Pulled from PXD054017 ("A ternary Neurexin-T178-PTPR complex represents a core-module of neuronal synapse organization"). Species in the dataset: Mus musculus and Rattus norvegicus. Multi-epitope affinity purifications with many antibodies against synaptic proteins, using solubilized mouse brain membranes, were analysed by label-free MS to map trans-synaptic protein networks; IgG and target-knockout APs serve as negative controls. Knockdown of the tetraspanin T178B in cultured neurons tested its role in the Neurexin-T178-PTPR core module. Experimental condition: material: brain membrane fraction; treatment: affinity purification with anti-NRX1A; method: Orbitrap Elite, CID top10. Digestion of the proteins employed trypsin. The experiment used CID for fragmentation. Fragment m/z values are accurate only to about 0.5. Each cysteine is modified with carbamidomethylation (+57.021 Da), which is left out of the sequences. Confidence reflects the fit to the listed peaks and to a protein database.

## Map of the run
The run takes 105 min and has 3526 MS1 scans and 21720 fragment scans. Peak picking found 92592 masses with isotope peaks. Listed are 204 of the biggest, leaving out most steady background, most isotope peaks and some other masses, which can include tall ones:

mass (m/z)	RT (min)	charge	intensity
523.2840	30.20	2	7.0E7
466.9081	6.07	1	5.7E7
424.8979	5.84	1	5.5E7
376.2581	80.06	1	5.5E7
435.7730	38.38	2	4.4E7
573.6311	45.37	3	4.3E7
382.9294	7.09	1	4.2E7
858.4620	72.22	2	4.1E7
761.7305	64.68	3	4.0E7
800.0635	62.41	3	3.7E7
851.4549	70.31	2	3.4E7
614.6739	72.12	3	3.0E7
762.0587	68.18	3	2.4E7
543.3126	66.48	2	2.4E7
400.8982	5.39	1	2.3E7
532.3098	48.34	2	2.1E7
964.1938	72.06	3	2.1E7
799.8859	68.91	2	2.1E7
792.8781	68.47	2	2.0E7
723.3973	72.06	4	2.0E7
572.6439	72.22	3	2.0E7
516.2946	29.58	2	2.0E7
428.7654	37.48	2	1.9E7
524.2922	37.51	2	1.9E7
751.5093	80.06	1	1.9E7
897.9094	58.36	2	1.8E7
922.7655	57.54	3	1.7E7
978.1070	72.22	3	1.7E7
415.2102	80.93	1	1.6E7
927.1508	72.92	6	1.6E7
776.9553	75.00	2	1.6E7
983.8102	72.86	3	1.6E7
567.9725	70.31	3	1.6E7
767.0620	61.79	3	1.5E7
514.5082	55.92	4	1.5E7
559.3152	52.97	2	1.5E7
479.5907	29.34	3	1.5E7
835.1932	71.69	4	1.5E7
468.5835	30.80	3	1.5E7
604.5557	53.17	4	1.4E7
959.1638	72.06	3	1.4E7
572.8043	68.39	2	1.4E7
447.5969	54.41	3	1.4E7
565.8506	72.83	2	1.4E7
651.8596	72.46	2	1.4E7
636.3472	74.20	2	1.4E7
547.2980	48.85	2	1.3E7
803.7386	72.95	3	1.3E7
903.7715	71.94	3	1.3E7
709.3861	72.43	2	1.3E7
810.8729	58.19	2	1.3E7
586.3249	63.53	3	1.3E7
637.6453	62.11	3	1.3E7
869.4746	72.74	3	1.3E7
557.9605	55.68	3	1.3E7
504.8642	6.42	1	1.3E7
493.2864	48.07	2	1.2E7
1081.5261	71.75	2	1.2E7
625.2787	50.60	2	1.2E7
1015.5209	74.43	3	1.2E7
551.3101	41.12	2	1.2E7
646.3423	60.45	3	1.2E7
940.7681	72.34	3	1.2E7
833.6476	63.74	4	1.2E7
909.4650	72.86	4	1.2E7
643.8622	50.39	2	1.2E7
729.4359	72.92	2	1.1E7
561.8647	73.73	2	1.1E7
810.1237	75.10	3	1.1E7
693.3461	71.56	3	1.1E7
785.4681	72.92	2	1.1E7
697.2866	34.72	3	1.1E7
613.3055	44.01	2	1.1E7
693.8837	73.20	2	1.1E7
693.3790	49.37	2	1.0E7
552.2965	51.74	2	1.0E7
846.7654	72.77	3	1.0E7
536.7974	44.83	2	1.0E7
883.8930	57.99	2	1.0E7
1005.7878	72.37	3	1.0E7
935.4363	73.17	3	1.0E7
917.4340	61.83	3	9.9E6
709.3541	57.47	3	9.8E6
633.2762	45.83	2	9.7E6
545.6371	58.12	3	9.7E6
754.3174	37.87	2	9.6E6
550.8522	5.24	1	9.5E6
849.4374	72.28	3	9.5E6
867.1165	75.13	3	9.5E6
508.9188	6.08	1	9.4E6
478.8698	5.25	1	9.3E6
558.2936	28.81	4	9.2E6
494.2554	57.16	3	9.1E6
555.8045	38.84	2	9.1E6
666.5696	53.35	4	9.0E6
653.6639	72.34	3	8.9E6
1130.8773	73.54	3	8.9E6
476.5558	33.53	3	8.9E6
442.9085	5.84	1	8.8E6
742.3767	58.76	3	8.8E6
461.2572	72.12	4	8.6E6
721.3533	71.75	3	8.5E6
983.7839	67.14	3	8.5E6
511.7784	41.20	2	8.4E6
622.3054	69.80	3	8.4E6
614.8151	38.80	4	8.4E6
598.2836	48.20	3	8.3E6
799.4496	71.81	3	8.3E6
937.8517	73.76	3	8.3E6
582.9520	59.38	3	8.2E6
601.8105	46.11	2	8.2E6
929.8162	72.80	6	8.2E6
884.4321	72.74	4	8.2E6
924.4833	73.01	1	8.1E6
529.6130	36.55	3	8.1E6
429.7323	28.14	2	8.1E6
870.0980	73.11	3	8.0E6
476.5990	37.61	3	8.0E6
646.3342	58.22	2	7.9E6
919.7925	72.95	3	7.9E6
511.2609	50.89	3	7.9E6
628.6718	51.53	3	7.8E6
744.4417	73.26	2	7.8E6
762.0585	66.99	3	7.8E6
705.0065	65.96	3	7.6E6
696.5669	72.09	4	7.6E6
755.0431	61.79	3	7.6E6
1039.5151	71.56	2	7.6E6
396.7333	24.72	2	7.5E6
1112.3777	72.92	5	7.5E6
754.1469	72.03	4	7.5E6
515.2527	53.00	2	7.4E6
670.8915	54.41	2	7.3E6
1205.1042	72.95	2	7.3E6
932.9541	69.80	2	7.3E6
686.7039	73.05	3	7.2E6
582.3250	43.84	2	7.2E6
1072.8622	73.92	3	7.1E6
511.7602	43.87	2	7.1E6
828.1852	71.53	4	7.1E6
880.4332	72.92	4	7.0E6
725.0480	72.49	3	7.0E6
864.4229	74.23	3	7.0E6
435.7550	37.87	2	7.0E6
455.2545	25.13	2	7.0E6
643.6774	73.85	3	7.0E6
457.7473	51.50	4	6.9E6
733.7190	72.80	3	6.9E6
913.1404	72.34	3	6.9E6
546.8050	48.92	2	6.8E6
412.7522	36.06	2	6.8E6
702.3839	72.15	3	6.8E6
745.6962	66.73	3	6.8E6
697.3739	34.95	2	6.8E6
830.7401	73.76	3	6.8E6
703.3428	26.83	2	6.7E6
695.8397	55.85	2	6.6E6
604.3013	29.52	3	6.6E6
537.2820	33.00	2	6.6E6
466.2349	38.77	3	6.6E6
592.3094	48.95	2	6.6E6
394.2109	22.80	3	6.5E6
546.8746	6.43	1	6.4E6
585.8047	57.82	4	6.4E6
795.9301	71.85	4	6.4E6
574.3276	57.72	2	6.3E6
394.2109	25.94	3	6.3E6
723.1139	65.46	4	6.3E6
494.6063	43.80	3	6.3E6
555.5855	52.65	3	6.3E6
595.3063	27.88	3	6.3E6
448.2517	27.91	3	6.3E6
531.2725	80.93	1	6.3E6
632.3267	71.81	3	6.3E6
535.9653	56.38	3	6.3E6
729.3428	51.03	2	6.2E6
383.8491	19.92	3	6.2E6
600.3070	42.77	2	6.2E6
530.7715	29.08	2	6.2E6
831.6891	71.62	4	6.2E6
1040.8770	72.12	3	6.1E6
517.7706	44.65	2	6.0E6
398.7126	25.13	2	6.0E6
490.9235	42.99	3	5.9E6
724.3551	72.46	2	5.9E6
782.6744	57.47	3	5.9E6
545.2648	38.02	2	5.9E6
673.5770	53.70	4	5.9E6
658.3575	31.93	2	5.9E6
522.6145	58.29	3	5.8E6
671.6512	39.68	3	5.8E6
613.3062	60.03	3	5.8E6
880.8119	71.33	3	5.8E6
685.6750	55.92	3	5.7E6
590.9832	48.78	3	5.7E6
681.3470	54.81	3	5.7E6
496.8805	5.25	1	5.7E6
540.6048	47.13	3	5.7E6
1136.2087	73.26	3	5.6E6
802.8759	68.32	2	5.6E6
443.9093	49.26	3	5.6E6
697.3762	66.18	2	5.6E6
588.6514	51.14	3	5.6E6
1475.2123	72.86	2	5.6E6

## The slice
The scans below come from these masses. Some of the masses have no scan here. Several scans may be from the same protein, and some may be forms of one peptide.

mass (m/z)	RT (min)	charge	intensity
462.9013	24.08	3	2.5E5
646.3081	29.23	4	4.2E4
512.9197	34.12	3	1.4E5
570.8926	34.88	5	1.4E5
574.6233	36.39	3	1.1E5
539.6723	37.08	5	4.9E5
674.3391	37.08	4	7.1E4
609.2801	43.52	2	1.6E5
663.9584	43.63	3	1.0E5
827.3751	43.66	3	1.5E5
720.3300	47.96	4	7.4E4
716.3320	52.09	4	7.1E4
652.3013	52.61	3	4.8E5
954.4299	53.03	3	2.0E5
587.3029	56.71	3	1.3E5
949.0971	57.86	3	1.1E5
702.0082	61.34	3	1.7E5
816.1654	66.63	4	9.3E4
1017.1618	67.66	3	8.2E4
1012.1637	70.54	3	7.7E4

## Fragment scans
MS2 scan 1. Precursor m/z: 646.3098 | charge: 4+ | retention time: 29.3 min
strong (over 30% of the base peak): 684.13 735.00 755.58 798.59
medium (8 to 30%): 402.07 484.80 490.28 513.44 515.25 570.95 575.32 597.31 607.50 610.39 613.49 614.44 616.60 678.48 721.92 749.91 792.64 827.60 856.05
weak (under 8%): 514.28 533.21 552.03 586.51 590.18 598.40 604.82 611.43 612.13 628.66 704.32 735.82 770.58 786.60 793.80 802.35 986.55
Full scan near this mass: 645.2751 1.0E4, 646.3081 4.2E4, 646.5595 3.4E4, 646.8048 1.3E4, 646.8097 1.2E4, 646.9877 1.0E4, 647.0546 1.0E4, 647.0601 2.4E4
Peptide: (ac)-M(ox)ETLNGPAGGGAPDTKPQPAGQHHR [99%]
Explained peaks: b(3)-H2O+ or y(7)++ 402.07; y(13)+++ 490.28; b(4)-H2O+ 515.25; b(4)+ 533.21; b(13)-H2O++ 597.31; y(21)+++ 684.13; b(6)+ 704.32; y(22)+++ 721.92; y(13)++ 735.00; y(23)+++ 755.58; y(14)++ 770.58; y(24)+++ or y(15)++ 798.59; y(7)+ 802.35; y(16)++ 827.60; y(17)++ 856.05; b(10)+ 986.55

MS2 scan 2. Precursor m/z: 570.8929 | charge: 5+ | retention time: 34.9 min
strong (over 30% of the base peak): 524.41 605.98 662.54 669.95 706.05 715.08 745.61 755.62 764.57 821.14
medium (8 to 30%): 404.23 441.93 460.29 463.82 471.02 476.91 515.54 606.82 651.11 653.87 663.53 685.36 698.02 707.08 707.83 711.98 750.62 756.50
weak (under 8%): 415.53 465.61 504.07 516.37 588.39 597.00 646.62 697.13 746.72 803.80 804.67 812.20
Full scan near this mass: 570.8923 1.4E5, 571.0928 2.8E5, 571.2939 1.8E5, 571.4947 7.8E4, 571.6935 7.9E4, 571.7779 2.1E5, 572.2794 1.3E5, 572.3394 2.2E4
Peptide: LHHTQNLERDPSVLYQYQTHSKR [99%]
Explained peaks: y(7)++ 460.29; y(8)++ 524.41; y(9)++ 605.98; y(10)++ or b(11)-H2O++ 662.54; y(16)+++ 669.95; b(12)-H2O++ 706.05; y(11)++ 711.98; b(12)++ 715.08; y(18)+++ 745.61; y(12)++ 755.62; b(13)++ 764.57; y(13)++ 803.80; b(14)++ 821.14

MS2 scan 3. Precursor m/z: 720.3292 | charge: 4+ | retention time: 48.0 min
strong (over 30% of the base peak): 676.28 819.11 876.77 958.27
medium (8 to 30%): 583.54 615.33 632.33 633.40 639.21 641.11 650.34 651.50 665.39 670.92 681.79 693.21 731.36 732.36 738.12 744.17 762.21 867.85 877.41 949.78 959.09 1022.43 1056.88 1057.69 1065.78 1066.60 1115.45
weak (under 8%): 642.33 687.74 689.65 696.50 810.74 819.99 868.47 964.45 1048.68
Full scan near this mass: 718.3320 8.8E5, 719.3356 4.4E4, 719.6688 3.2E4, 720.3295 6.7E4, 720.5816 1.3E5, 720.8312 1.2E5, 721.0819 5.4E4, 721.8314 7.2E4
Peptide: QSSM(ox)TVVSQYDNLEDYHSLPQHQR [90%]
Explained peaks: y(9)++ 583.54; b(6)-H2O+ 632.33; y(15)+++ 639.21; y(10)++ 641.11; b(6)+ 650.34; y(5)+ 665.39; y(16)+++ 681.79; b(7)-H2O+ 731.36; y(12)++ 762.21; y(13)++ 819.11; y(14)++ 876.77; y(15)++ 958.27; b(9)+ 964.45; y(16)++ 1022.43; y(17)++ 1065.78; y(18)++ 1115.45

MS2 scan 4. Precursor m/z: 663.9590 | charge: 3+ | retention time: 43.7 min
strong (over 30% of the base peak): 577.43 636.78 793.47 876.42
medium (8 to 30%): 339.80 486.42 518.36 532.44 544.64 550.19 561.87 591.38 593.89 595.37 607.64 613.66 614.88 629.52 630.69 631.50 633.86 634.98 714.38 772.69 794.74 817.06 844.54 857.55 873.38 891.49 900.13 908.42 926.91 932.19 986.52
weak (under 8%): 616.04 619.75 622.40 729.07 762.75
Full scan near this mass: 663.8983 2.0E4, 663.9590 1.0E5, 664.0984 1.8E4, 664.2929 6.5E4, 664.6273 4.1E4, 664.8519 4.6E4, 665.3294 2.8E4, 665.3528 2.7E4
Peptide: HTYTSWDLEDM(ox)EKYR [99%]
Explained peaks: y(4)-H2O+ 577.43; y(4)+ 595.37; b(12)++ 762.75; y(6)+ 857.55; y(13)++ 876.42; b(7)+ 891.49; b(14)++ 908.42; y(14)++ 926.91; y(7)+ 986.52

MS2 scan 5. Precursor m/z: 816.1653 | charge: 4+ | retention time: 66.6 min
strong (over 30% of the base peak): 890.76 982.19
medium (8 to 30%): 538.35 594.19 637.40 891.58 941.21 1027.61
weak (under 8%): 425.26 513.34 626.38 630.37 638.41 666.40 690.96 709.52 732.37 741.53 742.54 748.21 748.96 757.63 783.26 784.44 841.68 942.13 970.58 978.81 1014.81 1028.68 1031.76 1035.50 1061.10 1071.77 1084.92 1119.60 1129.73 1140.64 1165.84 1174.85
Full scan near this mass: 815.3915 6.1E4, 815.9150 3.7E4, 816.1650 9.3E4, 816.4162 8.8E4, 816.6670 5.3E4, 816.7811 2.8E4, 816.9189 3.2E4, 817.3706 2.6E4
Peptide: VKGPIMSQYDNM(ox)TPAVQEDLGGIYVIHLR as its M+1 isotope [80%]; or VKGPIM(ox)SQYDNMTPAVQEDLGGIYVIHLR as its M+1 isotope [5%]
Same sequence; the site is what is uncertain.
Explained peaks under the best match: y(3)+ 425.26; y(4)+ 538.35; y(16)+++ 594.19; b(6)+ 626.38; y(5)+ 637.40; y(5)+ iso1 638.41; b(12)++ 690.96; y(16)++ 890.76; y(17)++ 941.21; y(8)+ 970.58; y(9)+ 1027.61; y(9)+ iso1 1028.68; b(19)++ 1061.10; y(19)++ 1071.77; b(10)+ 1119.60; y(10)+ 1140.64

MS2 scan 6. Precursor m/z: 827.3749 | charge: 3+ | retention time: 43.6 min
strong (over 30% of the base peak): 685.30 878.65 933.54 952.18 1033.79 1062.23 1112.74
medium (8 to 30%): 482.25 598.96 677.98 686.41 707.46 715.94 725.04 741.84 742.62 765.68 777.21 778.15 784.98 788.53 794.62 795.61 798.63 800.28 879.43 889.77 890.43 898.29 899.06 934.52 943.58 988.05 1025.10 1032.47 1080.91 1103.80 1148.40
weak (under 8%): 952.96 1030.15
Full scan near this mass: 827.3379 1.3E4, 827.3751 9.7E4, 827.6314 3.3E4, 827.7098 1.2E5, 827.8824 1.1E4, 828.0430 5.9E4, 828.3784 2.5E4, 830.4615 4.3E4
Peptide: ANATGYFSGNDHNVVTM(ox)PPTADGK [90%]
Explained peaks: y(7)+ 685.30; y(7)+ iso1 686.41; b(14)-H2O++ 715.94; b(14)++ or b(7)+ 725.04; y(17)++ 878.65; b(17)++ 898.29; y(9)+ 933.54; y(9)+ iso1 934.52; y(18)++ 952.18; y(10)+ 1032.47; y(19)++ 1033.79; y(20)++ 1062.23; y(21)++ 1112.74; y(22)++ 1148.40

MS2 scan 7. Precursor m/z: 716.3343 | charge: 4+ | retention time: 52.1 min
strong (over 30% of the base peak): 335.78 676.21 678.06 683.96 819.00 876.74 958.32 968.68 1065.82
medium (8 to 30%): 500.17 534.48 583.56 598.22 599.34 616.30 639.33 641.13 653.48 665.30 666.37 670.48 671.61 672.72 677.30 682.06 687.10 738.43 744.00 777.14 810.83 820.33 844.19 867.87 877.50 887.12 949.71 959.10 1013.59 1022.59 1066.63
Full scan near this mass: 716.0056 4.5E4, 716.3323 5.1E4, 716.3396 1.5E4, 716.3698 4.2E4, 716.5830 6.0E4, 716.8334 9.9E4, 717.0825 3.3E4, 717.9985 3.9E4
Compared with scan 3, this peptide measures about 15.98 Da lighter. Recurring here: scan 3's y(5)+, y(9)++, y(13)++, y(14)++, y(15)++, y(15)+++ and y(17)++.
Peptide: QSSMTVVSQYDNLEDYHSLPQHQR [90%]
Explained peaks: y(9)++ 583.56; b(6)-H2O+ 616.30; y(15)+++ 639.33; y(5)+ 665.30; y(5)+ iso1 666.37; y(18)+++ 744.00; y(13)++ 819.00; b(8)+ 820.33; y(14)++ 876.74; y(15)++ 958.32; y(17)++ 1065.82

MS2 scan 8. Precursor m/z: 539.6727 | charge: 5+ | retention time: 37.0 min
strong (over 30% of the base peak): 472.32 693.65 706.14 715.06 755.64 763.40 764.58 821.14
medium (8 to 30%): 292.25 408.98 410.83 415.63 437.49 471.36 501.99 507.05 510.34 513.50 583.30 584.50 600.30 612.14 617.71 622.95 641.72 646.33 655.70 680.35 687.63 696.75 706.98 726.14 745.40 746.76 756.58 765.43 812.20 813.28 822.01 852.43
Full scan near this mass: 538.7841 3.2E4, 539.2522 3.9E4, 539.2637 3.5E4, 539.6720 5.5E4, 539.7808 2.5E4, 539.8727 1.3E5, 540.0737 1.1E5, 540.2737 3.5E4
Compared with scan 2, this peptide measures about 156.10 Da lighter. The peaks in common include that scan's b(12)++, b(13)++ and b(14)++. Moved by the same mass, divided by the ion's charge: scan 2's y(13)++ to 726.14 (y(12)++ here), y(18)+++ to 693.65 (y(17)+++ here).
Peptide: LHHTQNLERDPSVLYQYQTHSK [90%]
Explained peaks: y(4)+ 472.32; y(5)-NH3+ 583.30; y(9)++ 584.50; y(5)+ 600.30; b(10)++ 622.95; y(16)+++ 655.70; y(17)+++ 693.65; b(12)-H2O++ 706.14; b(12)++ 715.06; y(12)++ 726.14; y(6)-H2O+ 745.40; b(13)-H2O++ 755.64; y(6)+ 763.40; b(13)++ 764.58; b(14)-H2O++ 812.20; b(14)++ 821.14

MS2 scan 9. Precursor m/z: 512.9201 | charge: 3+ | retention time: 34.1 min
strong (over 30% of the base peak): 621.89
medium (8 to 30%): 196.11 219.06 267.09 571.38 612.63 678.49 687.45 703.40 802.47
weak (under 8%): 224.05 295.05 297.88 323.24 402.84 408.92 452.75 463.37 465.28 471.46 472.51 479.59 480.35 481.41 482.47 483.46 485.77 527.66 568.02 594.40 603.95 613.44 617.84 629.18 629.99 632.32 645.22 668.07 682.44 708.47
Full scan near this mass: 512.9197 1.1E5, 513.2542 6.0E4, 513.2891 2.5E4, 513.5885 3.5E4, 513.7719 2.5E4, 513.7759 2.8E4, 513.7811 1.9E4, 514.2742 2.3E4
Peptide: YMTSGQGSLTLNHK [90%]
Explained peaks: a(2)+ or y(2)-NH3+ 267.09; b(2)+ 295.05; b(9)++ 463.37; b(4)-H2O+ 465.28; y(11)++ 571.38; y(5)-H2O+ 594.40; y(5)+ or y(12)-H2O++ 612.63; y(12)++ 621.89; y(13)-H2O++ 678.49

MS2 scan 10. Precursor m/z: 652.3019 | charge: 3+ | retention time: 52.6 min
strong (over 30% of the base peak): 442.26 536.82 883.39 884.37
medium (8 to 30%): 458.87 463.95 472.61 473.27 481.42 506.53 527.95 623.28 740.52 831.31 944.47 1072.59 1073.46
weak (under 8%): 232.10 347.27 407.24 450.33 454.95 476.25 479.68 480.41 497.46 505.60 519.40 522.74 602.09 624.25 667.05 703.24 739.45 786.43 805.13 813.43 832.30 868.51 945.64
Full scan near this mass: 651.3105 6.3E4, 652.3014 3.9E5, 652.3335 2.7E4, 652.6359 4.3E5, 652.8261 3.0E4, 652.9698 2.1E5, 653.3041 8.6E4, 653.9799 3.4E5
Peptide: SDYHVTQLQPYFEN(deam)GR [90%]
Explained peaks: y(2)+ 232.10; y(3)+ 347.27; y(7)++ 442.26; b(8)-H2O++ 463.95; b(8)++ 472.61; y(4)+ 476.25; y(8)++ 506.53; b(9)-H2O++ 527.95; b(9)++ 536.82; y(5)+ 623.28; y(5)+ iso1 624.25; b(11)++ 667.05; b(6)+ 703.24; b(12)++ 740.52; b(13)++ 805.13; b(7)-H2O+ 813.43; b(7)+ 831.31; b(7)+ iso1 832.30; y(7)+ 883.39; y(7)+ iso1 884.37; b(8)+ 944.47; b(8)+ iso1 945.64; b(9)+ 1072.59; b(9)+ iso1 1073.46

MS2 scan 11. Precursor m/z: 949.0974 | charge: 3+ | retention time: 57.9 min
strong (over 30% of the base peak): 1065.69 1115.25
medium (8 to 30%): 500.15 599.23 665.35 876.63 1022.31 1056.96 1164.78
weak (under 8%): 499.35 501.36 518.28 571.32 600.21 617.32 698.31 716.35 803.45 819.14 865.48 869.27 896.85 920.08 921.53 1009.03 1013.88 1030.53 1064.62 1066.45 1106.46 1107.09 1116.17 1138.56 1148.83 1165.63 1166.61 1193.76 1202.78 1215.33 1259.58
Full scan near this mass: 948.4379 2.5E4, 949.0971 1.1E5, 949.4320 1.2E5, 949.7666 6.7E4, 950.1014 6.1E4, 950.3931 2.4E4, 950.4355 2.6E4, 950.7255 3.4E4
Compared with scan 7, the neutral mass is about 17.04 Da lighter. Recurring here: that scan's y(5)+, y(13)++, y(14)++ and y(17)++. Shifted by that mass: scan 7's b(8)+ to 803.45.
Peptide: (pyro)-QSSMTVVSQYDNLEDYHSLPQHQR [90%]
Explained peaks: b(5)-H2O+ 500.15; b(5)+ 518.28; b(6)-H2O+ 599.23; b(6)+ 617.32; y(5)+ 665.35; b(7)-H2O+ 698.31; b(7)+ 716.35; b(8)+ 803.45; y(13)++ 819.14; y(7)+ 865.48; y(14)++ 876.63; y(16)++ 1022.31; y(17)-NH3++ or y(17)-H2O++ 1056.96; y(17)++ 1065.69; y(18)++ 1115.25; y(19)++ 1164.78; y(20)++ 1215.33

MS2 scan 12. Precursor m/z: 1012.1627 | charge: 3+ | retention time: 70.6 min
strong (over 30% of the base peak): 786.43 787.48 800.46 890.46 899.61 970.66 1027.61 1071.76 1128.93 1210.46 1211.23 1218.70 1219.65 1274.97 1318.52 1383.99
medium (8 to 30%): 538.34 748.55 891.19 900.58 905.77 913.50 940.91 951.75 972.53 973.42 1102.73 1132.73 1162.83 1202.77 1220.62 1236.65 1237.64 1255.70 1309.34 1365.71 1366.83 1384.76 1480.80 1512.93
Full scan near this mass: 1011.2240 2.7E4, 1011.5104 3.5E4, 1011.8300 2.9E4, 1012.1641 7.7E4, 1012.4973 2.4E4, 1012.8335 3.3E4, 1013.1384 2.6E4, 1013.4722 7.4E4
Peptide: GPIMSQYDNM(ox)TPAVQEDLGGIYVIHLR as its M+1 isotope [90%]
Explained peaks: y(4)+ 538.34; y(6)+ 800.46; y(16)++ 890.46; y(7)+ 913.50; y(17)++ 940.91; y(8)+ 970.66; y(9)+ 1027.61; y(19)++ 1071.76; y(20)++ 1128.93; y(21)++ 1210.46; y(11)-H2O+ or b(11)-NH3+ 1237.64; y(11)+ 1255.70; y(22)++ 1274.97; y(23)-H2O++ 1309.34; y(23)++ 1318.52; y(12)-H2O+ 1366.83; y(24)++ 1383.99; y(12)+ 1384.76; y(13)+ 1512.93

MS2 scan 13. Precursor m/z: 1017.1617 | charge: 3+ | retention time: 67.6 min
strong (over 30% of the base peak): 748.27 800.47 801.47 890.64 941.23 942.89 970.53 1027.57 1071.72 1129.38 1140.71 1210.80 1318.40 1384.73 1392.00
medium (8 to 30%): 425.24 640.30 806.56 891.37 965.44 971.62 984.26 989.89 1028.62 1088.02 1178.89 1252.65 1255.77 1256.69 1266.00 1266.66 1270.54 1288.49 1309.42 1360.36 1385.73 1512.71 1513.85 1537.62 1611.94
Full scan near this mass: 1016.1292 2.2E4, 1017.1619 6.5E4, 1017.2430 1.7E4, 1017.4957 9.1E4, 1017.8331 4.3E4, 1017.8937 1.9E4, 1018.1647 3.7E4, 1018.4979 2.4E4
Peptide: GPIM(ox)SQYDNM(ox)TPAVQEDLGGIYVIHLR [99%]
Explained peaks: y(3)+ 425.24; y(6)+ 800.47; y(6)+ iso1 801.47; y(14)++ 806.56; y(16)++ 890.64; b(8)-NH3+ 891.37; y(17)++ 941.23; y(8)+ 970.53; y(8)+ iso1 971.62; y(9)+ 1027.57; y(9)+ iso1 1028.62; y(19)++ 1071.72; y(20)++ 1129.38; y(10)+ 1140.71; y(21)++ 1210.80; y(11)+ 1255.77; b(11)+ 1270.54; y(23)++ 1318.40; y(12)+ 1384.73; y(12)+ iso1 1385.73; y(24)++ 1392.00; y(13)+ 1512.71; y(13)+ iso1 1513.85; b(14)+ 1537.62; y(14)+ 1611.94

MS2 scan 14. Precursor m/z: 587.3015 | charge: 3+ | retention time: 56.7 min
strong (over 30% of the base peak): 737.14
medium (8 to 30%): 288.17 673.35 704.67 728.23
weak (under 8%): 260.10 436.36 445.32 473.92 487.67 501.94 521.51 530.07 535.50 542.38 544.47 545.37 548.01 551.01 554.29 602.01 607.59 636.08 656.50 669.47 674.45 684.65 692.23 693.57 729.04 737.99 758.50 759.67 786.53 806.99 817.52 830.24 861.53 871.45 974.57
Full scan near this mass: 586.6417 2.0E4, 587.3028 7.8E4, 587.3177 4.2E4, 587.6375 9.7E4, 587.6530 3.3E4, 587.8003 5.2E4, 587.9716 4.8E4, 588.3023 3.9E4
Peptide: TWSDEKNLLQQELR [99%]
Explained peaks: a(2)+ 260.10; y(2)+ or b(2)+ 288.17; b(9)++ 544.47; y(4)+ 545.37; y(10)++ 636.08; y(5)+ 673.35; y(5)+ iso1 674.45; y(11)++ 693.57; y(12)++ or b(12)++ 737.14; y(6)+ 786.53; y(13)++ 830.24; b(7)+ 861.53; b(8)+ 974.57

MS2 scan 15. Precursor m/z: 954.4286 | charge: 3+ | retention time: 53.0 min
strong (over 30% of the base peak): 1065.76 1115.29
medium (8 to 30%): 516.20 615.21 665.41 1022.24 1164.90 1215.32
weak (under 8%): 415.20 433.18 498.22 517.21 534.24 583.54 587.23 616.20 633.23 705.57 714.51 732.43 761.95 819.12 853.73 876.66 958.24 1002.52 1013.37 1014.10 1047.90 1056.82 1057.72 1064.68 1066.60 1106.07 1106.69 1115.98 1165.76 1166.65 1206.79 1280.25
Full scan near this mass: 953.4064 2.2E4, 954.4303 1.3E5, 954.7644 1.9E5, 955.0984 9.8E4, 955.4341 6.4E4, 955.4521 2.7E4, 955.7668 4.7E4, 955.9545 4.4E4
Relative to scan 11, the neutral mass is about 15.99 Da heavier. The peaks in common include that scan's y(5)+, y(13)++, y(14)++, y(16)++, y(17)++, y(18)++, y(19)++ and y(20)++. Shifted by that mass: that scan's b(5)+ to 534.24, b(6)+ to 633.23, b(7)+ to 732.43.
Peptide: (pyro)-QSSM(ox)TVVSQYDNLEDYHSLPQHQR [99%]
Explained peaks: b(4)-H2O+ 415.20; b(4)+ 433.18; b(5)-H2O+ 516.20; b(5)+ 534.24; y(9)++ 583.54; b(6)-H2O+ 615.21; b(6)+ 633.23; y(5)+ 665.41; y(11)++ 705.57; b(7)+ 732.43; y(13)++ 819.12; y(14)++ 876.66; y(8)+ 1002.52; y(16)++ 1022.24; y(17)++ 1065.76; y(18)-H2O++ 1106.07; y(18)++ 1115.29; y(19)++ 1164.90; y(20)++ 1215.32

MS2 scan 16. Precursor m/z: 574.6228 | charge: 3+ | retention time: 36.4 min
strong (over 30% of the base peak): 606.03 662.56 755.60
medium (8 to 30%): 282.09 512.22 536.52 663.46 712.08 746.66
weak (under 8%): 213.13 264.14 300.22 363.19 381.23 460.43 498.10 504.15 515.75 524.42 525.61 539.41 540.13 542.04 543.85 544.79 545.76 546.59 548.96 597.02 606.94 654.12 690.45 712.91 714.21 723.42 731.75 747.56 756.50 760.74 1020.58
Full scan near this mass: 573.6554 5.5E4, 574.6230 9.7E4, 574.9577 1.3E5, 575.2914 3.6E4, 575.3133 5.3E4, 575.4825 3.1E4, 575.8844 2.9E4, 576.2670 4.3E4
Relative to scan 2, this peptide measures about 1128.58 Da lighter. Recurring here: that scan's y(7)++, y(8)++, y(9)++, y(11)++ and y(12)++.
Peptide: DPSVLYQYQTHSKR [99%]
Explained peaks: b(2)+ 213.13; b(3)-H2O+ 282.09; b(3)+ 300.22; b(4)-H2O+ 381.23; y(7)++ 460.43; b(5)+ 512.22; y(8)++ 524.42; y(13)+++ 536.52; y(9)++ 606.03; y(10)++ 662.56; y(11)++ 712.08; y(12)-H2O++ 746.66; y(12)++ 755.60

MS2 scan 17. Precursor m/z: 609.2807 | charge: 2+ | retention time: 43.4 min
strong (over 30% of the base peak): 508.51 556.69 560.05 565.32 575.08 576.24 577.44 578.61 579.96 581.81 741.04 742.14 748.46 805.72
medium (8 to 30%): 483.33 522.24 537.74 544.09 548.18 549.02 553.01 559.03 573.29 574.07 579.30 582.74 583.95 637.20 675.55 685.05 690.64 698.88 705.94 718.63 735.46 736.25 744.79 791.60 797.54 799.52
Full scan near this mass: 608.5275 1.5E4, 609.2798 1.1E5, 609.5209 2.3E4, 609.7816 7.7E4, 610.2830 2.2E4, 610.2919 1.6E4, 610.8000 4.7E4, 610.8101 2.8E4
Peptide: not identified

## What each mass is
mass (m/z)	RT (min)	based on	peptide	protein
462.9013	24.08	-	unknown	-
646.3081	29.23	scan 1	(ac)-M(ox)ETLNGPAGGGAPDTKPQPAGQHHR	Mtcl1
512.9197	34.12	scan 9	YMTSGQGSLTLNHK	Arhgap32
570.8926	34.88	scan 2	LHHTQNLERDPSVLYQYQTHSKR	Arhgap32
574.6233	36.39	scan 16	DPSVLYQYQTHSKR	Arhgap32
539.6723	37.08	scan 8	LHHTQNLERDPSVLYQYQTHSK	Arhgap32
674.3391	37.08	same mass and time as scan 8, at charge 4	LHHTQNLERDPSVLYQYQTHSK	Arhgap32
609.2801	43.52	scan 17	unknown	-
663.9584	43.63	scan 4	HTYTSWDLEDM(ox)EKYR	Arhgap32
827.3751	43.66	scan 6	ANATGYFSGNDHNVVTM(ox)PPTADGK	Arhgap32
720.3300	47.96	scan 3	QSSM(ox)TVVSQYDNLEDYHSLPQHQR	Arhgap32
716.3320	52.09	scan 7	QSSMTVVSQYDNLEDYHSLPQHQR	Arhgap32
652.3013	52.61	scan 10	SDYHVTQLQPYFEN(deam)GR	Arhgap32
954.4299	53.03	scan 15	(pyro)-QSSM(ox)TVVSQYDNLEDYHSLPQHQR	Arhgap32
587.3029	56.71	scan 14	TWSDEKNLLQQELR	Mtcl1
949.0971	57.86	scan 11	(pyro)-QSSMTVVSQYDNLEDYHSLPQHQR	Arhgap32
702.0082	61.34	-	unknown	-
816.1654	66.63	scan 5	VKGPIMSQYDNM(ox)TPAVQEDLGGIYVIHLR as its M+1 isotope (site uncertain)	Arhgap32
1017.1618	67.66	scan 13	GPIM(ox)SQYDNM(ox)TPAVQEDLGGIYVIHLR	Arhgap32
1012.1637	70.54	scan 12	GPIMSQYDNM(ox)TPAVQEDLGGIYVIHLR as its M+1 isotope	Arhgap32

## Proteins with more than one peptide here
- Scans 1 and 14: 2 peptides of Microtubule cross-linking factor 1 (Mtcl1, Q3UHU5). These scans cover residues 1-25 and 1009-1022 of its 1945 residues.
- Scans 2, 3, 4, 5, 6, 7, 8, 9, 10, 11, 12, 13, 15 and 16: 10 peptides of Rho GTPase-activating protein 32 (Arhgap32, Q811P8). These scans cover residues 1633-1648, 1716-1754, 1768-1796, 1929-1942 and 1993-2039 of its 2089 residues.